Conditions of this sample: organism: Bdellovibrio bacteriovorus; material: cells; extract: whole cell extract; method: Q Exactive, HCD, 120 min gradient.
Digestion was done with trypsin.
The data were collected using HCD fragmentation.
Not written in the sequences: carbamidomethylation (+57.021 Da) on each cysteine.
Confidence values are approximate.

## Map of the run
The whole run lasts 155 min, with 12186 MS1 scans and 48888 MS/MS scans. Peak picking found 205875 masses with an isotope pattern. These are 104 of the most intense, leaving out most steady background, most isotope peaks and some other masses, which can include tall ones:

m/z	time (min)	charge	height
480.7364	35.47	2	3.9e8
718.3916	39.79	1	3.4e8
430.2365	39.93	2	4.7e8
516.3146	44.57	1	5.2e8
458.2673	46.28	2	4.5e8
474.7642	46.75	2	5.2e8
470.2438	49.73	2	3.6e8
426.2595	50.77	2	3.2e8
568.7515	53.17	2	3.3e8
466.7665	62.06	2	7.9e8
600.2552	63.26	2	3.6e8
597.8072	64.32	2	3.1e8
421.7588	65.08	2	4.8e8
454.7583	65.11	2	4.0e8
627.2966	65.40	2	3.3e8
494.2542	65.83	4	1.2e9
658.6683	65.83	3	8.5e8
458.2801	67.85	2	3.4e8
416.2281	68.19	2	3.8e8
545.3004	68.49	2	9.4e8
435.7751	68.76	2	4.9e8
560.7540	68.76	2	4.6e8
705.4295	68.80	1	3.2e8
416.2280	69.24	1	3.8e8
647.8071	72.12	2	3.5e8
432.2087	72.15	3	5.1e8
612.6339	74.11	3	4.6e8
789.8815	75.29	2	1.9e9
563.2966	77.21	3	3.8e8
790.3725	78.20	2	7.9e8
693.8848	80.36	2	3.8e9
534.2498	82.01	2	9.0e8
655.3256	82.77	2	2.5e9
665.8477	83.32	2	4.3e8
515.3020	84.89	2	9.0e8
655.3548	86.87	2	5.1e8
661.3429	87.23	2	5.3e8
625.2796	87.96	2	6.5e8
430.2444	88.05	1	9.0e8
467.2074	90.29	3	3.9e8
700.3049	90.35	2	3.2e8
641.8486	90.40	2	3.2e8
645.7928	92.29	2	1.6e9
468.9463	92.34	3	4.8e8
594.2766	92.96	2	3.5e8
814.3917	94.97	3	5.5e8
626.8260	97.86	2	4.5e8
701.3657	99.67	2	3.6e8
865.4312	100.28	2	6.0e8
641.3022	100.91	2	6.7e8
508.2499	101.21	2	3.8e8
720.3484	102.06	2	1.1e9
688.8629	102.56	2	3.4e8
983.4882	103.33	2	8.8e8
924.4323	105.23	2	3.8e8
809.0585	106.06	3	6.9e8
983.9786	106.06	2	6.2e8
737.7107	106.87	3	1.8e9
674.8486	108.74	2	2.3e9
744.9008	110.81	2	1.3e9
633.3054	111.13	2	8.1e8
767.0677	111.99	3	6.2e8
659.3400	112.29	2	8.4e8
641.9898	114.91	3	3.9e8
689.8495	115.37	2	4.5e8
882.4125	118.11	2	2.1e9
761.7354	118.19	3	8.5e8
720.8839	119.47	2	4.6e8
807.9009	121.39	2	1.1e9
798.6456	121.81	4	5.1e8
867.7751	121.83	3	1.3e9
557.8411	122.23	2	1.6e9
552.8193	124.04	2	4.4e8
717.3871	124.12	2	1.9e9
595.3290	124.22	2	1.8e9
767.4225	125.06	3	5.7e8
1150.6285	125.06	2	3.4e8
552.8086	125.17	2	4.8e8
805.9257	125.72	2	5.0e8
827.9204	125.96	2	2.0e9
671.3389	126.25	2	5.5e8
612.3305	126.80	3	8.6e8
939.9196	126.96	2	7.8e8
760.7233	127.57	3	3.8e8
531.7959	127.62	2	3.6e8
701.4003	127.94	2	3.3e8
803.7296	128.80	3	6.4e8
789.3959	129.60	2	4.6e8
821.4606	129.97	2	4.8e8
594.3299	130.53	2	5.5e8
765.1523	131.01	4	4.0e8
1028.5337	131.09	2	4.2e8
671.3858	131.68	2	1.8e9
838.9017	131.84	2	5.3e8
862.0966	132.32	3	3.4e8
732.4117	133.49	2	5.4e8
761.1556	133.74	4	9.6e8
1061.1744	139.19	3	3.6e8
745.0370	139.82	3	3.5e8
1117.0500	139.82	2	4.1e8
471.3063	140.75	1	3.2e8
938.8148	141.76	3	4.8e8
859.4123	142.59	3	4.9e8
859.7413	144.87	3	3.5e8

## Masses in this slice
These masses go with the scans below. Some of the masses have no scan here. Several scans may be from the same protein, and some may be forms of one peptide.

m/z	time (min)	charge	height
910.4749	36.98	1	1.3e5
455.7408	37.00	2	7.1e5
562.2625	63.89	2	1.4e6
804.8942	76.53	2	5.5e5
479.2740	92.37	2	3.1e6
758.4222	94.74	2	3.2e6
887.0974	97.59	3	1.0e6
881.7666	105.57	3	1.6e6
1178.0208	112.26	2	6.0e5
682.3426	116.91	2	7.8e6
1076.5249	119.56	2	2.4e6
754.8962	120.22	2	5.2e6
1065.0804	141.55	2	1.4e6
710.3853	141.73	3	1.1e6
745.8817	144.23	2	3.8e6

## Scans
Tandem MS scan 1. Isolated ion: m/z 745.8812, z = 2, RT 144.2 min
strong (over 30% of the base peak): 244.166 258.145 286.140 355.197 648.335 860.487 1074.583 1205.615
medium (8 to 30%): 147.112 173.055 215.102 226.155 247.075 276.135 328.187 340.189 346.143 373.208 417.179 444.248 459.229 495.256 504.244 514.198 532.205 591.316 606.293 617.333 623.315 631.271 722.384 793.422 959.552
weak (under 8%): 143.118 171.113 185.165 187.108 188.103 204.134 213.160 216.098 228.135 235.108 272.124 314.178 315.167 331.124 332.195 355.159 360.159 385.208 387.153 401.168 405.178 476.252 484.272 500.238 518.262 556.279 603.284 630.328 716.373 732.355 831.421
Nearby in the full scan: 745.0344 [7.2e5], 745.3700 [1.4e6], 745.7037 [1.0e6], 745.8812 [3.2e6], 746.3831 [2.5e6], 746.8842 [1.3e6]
First choice: DGLMDVLVGFAEPK - 99%
What each peak is:
| m/z | ion |
|---|---|
| 143.12 | internal GL-CO |
| 147.11 | y1 |
| 171.11 | internal GL |
| 173.06 | b2 |
| 185.17 | internal VL-CO |
| 187.11 | internal DV-CO |
| 213.16 | internal VL |
| 215.10 | internal DV |
| 226.16 | y2-H2O |
| 244.17 | y2 |
| 247.08 | internal MD |
| 258.15 | a3 |
| 276.14 | internal GFA |
| 286.14 | b3 |
| 328.19 | internal DVL |
| 346.14 | internal MDV |
| 355.20 | y3-H2O |
| 360.16 | internal LMD |
| 373.21 | y3 |
| 405.18 | internal GFAE |
| 417.18 | b4 |
| 444.25 | y4 |
| 459.23 | internal LMDV |
| 514.20 | b5-H2O |
| 532.21 | b5 |
| 591.32 | y5 |
| 603.28 | a6 |
| 630.33 | y6-H2O |
| 631.27 | b6 |
| 648.34 | y6 |
| 860.49 | y8 |
| 959.55 | y9 |
| 1074.58 | y10 |
| 1205.62 | y11 |
Another precursor seems to contribute: NTDFFGLVDGLNFAVQYQGK [z=3] - y2 204.13, b2 216.10, b3 331.12, y3 332.20, y4 495.26, y5 623.32, y6 722.38, y7 793.42

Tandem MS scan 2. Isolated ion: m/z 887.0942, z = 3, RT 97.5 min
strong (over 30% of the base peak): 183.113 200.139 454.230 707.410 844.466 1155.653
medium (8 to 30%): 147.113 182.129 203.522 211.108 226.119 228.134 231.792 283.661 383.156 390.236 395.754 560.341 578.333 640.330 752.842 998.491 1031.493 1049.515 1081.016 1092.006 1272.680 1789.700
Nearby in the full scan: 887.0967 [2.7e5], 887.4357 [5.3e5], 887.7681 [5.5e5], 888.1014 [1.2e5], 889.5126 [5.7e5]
First choice: QVDGVTGTM(+15.99)NQQNDPTLHFGLGSVK - 90%
What each peak is:
| m/z | ion |
|---|---|
| 147.11 | y1 |
| 200.14 | a2 |
| 211.11 | b2-NH3 |
| 228.13 | b2 |
| 383.16 | b4-NH3 |
| 390.24 | y4 |
| 560.34 | y6 |
| 578.33 | y11++ |
| 707.41 | y7 |
| 844.47 | y8 |
| 1081.02 | y20++ |
| 1155.65 | y11 |

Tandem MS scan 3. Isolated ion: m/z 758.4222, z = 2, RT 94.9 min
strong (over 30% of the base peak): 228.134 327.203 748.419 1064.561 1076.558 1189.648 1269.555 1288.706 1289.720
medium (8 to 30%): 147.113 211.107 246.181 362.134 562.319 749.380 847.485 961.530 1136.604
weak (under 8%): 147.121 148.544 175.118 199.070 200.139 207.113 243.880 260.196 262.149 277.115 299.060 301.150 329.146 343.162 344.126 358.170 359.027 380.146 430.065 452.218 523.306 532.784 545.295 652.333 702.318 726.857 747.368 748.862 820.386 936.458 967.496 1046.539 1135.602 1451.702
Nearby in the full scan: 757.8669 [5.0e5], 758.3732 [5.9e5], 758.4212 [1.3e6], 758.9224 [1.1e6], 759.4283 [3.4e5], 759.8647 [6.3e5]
First choice: VQVLDNVSVNSTLK - 99%
What each peak is:
| m/z | ion |
|---|---|
| 147.11 | y1 |
| 200.14 | a2 |
| 211.11 | b2-NH3 |
| 228.13 | b2 |
| 260.20 | y2 |
| 301.15 | internal NVS |
| 327.20 | b3 |
| 329.15 | internal DNV |
| 343.16 | internal LDN |
| 545.30 | y5-NH3 |
| 562.32 | y5 |
| 652.33 | b6-NH3 |
| 748.42 | y7 |
| 847.49 | y8 |
| 961.53 | y9 |
| 1076.56 | y10 |
| 1189.65 | y11 |
| 1288.71 | y12 |
| 1289.72 | y12 isotope |

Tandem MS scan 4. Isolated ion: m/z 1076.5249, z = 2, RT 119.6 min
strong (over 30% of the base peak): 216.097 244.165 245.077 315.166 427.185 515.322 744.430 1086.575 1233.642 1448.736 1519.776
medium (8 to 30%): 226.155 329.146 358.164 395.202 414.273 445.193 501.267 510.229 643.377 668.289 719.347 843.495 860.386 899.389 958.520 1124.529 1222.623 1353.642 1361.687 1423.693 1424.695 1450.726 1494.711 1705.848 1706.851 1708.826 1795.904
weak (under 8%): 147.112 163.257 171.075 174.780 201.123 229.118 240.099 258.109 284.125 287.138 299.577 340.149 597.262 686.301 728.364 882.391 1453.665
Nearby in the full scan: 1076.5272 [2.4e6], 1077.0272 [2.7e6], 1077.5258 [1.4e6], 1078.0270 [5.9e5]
First choice: EDLSSTASQFQDVTGATGIPK - 99%
What each peak is:
| m/z | ion |
|---|---|
| 147.11 | y1 |
| 201.12 | internal LS |
| 216.10 | internal SQ |
| 226.16 | y2-H2O |
| 229.12 | internal DL |
| 244.17 | y2 |
| 245.08 | b2 |
| 287.14 | internal ASQ |
| 340.15 | b3-H2O |
| 358.16 | b3 |
| 414.27 | y4 |
| 427.19 | b4-H2O |
| 445.19 | b4 |
| 515.32 | y5 |
| 643.38 | y7 |
| 686.30 | b7-H2O |
| 744.43 | y8 |
| 843.50 | y9 |
| 958.52 | y10 |
| 1086.58 | y11 |
| 1233.64 | y12 |
| 1361.69 | y13 |
| 1448.74 | y14 |
| 1519.78 | y15 |

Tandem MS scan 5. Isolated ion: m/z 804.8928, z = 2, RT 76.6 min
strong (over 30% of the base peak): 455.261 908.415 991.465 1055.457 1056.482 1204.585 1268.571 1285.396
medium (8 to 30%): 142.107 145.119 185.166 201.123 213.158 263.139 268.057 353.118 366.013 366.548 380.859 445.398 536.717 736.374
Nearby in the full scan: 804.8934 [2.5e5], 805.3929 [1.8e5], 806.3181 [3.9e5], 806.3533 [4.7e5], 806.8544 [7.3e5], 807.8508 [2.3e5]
First choice: VLQNVM(+15.99)GDGNNYLR - 90%
What each peak is:
| m/z | ion |
|---|---|
| 185.17 | a2 |
| 213.16 | b2 |
| 455.26 | b4 |
| 736.37 | y6 |
| 908.42 | y8 |
| 991.47 | y9-CH4SO |
| 1055.46 | y9 |
| 1268.57 | y11 |

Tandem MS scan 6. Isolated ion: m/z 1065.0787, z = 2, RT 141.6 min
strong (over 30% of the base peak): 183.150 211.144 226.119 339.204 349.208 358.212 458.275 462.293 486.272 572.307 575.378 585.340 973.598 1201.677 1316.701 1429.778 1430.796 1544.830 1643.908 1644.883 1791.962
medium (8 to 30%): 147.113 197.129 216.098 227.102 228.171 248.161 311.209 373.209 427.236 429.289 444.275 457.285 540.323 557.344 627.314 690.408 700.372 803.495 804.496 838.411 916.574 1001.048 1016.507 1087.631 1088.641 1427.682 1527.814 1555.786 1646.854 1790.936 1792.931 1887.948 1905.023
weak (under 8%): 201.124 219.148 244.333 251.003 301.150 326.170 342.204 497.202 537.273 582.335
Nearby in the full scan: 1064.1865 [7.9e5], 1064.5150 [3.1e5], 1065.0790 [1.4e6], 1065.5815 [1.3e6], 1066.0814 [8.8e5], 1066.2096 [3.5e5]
First choice: GAPLFVDIDNNGLLDILTTK - 99%
What each peak is:
| m/z | ion |
|---|---|
| 147.11 | y1 |
| 183.15 | internal PL-CO |
| 211.14 | internal PL |
| 226.12 | b3 |
| 248.16 | y2 |
| 311.21 | a4 |
| 339.20 | b4 |
| 342.20 | internal LLD |
| 349.21 | y3 |
| 358.21 | internal PLF |
| 444.28 | y4-H2O |
| 457.29 | internal PLFV |
| 458.28 | a5 |
| 462.29 | y4 |
| 486.27 | b5 |
| 557.34 | a6 |
| 572.31 | internal PLFVD |
| 575.38 | y5 |
| 585.34 | b6 |
| 690.41 | y6 |
| 700.37 | b7 |
| 803.50 | y7 |
| 916.57 | y8 |
| 973.60 | y9 |
| 1001.05 | y18++ |
| 1087.63 | y10 |
| 1088.64 | y10 isotope |
| 1201.68 | y11 |
| 1316.70 | y12 |
| 1429.78 | y13 |
| 1527.81 | y14-NH3 |
| 1544.83 | y14 |
| 1643.91 | y15 |
| 1790.94 | y16 |

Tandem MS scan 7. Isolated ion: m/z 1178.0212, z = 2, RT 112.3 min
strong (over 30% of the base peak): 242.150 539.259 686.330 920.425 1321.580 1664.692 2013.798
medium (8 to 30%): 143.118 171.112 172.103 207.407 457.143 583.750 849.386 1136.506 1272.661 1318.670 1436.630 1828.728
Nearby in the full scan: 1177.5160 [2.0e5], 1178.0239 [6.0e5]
First choice: GIAVADYDNNGQTDAYFSNYR as its M+1 isotope - 99%
What each peak is:
| m/z | ion |
|---|---|
| 143.12 | a2 |
| 171.11 | b2 |
| 242.15 | b3 |
| 539.26 | y4 |
| 686.33 | y5 |
| 849.39 | y6 |
| 920.43 | y7 |
| 1136.51 | y9 |
| 1321.58 | y11 |
| 1664.69 | y14 |
| 2013.80 | y17 |

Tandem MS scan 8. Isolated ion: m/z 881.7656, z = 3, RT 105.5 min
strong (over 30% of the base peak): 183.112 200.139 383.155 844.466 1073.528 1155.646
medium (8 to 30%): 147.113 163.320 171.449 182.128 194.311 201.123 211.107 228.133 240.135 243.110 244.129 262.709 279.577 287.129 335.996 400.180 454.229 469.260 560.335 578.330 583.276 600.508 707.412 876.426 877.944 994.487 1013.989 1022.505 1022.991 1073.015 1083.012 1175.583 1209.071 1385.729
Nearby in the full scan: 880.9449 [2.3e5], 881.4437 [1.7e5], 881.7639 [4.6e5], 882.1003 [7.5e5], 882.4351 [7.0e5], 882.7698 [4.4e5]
Compared with scan 2, this peptide measures about 15.99 Da lighter. The peaks in common include that scan's b2, y1, y6, y7, y8, y11 and y11++. Moved by the same mass, divided by the ion's charge: that scan's y20++ to 1073.02.
First choice: QVDGVTGTMNQQNDPTLHFGLGSVK - 90%
What each peak is:
| m/z | ion |
|---|---|
| 147.11 | y1 |
| 183.11 | internal VT-H2O |
| 200.14 | a2 |
| 201.12 | internal VT |
| 211.11 | b2-NH3 |
| 228.13 | b2 |
| 243.11 | internal NQ |
| 244.13 | internal GSV |
| 383.16 | b4-NH3 |
| 400.18 | b4 |
| 560.34 | y6 |
| 578.33 | y11++ |
| 583.28 | b6-NH3 |
| 707.41 | y7 |
| 844.47 | y8 |
| 877.94 | y16++ |
| 1013.99 | y19-NH3++ |
| 1022.51 | y19++ |
| 1073.02 | y20++ |
| 1155.65 | y11 |

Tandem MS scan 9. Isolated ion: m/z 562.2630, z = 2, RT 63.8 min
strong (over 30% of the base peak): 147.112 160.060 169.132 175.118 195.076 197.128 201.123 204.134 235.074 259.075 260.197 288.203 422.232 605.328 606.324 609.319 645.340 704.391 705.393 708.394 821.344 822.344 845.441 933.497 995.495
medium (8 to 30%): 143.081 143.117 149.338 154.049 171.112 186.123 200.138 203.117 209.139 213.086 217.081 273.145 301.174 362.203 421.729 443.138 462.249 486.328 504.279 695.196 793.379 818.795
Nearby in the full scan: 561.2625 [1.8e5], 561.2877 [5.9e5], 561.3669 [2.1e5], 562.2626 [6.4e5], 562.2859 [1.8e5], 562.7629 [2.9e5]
First choice: unknown

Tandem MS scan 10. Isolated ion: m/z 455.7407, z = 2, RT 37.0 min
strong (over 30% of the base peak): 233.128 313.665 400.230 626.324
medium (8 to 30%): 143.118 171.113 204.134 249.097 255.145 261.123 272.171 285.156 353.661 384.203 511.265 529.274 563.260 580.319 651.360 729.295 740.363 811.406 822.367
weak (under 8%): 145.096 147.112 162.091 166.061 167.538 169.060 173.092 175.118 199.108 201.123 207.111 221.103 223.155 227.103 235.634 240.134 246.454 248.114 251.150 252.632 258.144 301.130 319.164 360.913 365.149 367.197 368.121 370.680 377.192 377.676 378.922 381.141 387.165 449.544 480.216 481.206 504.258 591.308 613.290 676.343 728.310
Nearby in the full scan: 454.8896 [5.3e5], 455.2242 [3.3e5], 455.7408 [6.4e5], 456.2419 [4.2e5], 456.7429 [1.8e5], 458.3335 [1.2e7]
First choice: VANPEGAPR - 99%
What each peak is:
| m/z | ion |
|---|---|
| 143.12 | a2 |
| 171.11 | b2 |
| 175.12 | y1 |
| 199.11 | internal PE-CO |
| 227.10 | internal PE |
| 255.15 | y2-NH3 |
| 272.17 | y2 |
| 285.16 | b3 |
| 313.67 | y6++ |
| 400.23 | y4 |
| 511.27 | y5-H2O |
| 529.27 | y5 |
| 626.32 | y6 |
| 740.36 | y7 |
| 811.41 | y8 |

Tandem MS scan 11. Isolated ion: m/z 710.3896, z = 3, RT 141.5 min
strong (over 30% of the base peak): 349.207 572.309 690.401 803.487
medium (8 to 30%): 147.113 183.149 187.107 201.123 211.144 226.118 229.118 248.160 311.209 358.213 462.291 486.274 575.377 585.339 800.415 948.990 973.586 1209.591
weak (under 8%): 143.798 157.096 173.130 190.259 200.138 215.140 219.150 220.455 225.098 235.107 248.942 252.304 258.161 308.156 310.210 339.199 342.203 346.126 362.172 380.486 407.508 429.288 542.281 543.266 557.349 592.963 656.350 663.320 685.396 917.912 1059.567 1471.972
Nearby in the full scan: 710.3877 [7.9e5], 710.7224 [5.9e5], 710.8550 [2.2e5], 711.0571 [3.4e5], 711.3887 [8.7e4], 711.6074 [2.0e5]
The same neutral mass as scan 6, in a different charge state and at about the same time. Shared peaks include that scan's y1, y2, y3, y4, y5, y6, y7 and y9.
First choice: GAPLFVDIDNNGLLDILTTK - 99%
What each peak is:
| m/z | ion |
|---|---|
| 147.11 | y1 |
| 183.15 | internal PL-CO |
| 201.12 | internal DI-CO |
| 211.14 | internal PL |
| 215.14 | internal LT |
| 226.12 | b3 |
| 229.12 | internal DI |
| 248.16 | y2 |
| 311.21 | a4 |
| 339.20 | b4 |
| 342.20 | internal LLD |
| 349.21 | y3 |
| 358.21 | internal PLF |
| 362.17 | internal FVD |
| 462.29 | y4 |
| 486.27 | b5 |
| 572.31 | internal PLFVD |
| 575.38 | y5 |
| 585.34 | b6 |
| 685.40 | internal PLFVDI |
| 690.40 | y6 |
| 803.49 | y7 |
| 973.59 | y9 |

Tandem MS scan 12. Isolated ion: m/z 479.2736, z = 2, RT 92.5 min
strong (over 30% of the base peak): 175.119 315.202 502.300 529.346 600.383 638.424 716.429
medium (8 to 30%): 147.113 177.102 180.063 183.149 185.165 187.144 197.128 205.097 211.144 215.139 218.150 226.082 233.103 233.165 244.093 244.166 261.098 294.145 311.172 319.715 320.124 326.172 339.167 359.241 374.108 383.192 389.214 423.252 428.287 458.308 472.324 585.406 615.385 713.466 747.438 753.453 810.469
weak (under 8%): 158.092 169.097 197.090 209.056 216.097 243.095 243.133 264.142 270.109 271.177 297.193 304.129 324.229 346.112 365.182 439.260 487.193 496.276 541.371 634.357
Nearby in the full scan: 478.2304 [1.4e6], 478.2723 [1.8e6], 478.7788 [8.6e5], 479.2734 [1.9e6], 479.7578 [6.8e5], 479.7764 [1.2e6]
First choice: FGDPLLPAK - 99%
What each peak is:
| m/z | ion |
|---|---|
| 147.11 | y1 |
| 177.10 | a2 |
| 205.10 | b2 |
| 218.15 | y2 |
| 270.11 | internal GDP |
| 297.19 | y3-H2O |
| 315.20 | y3 |
| 319.72 | y6++ |
| 320.12 | b3 |
| 324.23 | internal PLL |
| 326.17 | internal DPL |
| 383.19 | internal GDPL |
| 428.29 | y4 |
| 541.37 | y5 |
| 638.42 | y6 |
| 753.45 | y7 |
| 810.47 | y8 |

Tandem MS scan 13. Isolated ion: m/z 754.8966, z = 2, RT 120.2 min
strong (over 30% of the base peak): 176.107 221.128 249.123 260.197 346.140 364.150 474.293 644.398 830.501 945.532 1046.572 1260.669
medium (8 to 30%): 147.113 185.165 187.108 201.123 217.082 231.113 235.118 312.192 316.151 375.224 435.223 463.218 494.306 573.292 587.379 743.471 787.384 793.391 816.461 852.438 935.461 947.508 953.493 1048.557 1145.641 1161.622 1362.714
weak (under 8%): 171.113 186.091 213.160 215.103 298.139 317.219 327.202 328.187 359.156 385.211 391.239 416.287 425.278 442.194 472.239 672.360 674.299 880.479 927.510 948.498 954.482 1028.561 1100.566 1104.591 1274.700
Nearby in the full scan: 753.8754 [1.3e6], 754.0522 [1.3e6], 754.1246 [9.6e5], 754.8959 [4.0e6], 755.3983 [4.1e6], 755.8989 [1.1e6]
First choice: FTDVTDSVGIVDLK - 99%
What each peak is:
| m/z | ion |
|---|---|
| 147.11 | y1 |
| 171.11 | internal GI |
| 187.11 | internal SV |
| 201.12 | internal VT |
| 215.10 | internal DV |
| 217.08 | internal TD |
| 221.13 | a2 |
| 231.11 | b2-H2O |
| 249.12 | b2 |
| 260.20 | y2 |
| 298.14 | internal TDV-H2O |
| 316.15 | internal TDV |
| 328.19 | internal IVD |
| 346.14 | b3-H2O |
| 359.16 | internal DSVG |
| 364.15 | b3 |
| 375.22 | y3 |
| 385.21 | internal GIVD |
| 435.22 | a4 |
| 463.22 | b4 |
| 474.29 | y4 |
| 587.38 | y5 |
| 644.40 | y6 |
| 672.36 | y13-H2O++ |
| 743.47 | y7 |
| 830.50 | y8 |
| 927.51 | y9-H2O |
| 945.53 | y9 |
| 1028.56 | y10-H2O |
| 1046.57 | y10 |
| 1145.64 | y11 |
| 1260.67 | y12 |
Another precursor seems to contribute: LVANEHVDGILFTGSYEVGLK [z=3] - b2 213.16, y3 317.22, y4 416.29, b9 935.46, y9 953.49, y10 1100.57, b11 1161.62

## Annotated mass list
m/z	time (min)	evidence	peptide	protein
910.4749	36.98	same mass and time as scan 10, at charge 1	VANPEGAPR	rhs
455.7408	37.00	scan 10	VANPEGAPR	rhs
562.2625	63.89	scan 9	not assigned	-
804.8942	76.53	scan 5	VLQNVM(+15.99)GDGNNYLR	rhs
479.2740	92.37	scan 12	FGDPLLPAK	rhs
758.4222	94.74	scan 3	VQVLDNVSVNSTLK	rhs
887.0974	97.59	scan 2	QVDGVTGTM(+15.99)NQQNDPTLHFGLGSVK	rhs
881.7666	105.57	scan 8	QVDGVTGTMNQQNDPTLHFGLGSVK	rhs
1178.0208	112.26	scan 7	GIAVADYDNNGQTDAYFSNYR as its M+1 isotope	rhs
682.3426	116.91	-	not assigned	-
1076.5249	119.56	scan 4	EDLSSTASQFQDVTGATGIPK	rhs
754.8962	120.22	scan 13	FTDVTDSVGIVDLK	rhs
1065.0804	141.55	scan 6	GAPLFVDIDNNGLLDILTTK	rhs
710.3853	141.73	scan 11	GAPLFVDIDNNGLLDILTTK	rhs
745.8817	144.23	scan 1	DGLMDVLVGFAEPK	rhs

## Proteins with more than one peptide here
- Scans 1, 2, 3, 4, 5, 6, 7, 8, 10, 11, 12 and 13: 10 peptides of Rhs family protein (rhs, Q6MQX4). These scans cover residues 21-29, 33-53, 90-123, 161-183, 210-230, 447-460, 489-513 and 527-540 of its 545 residues.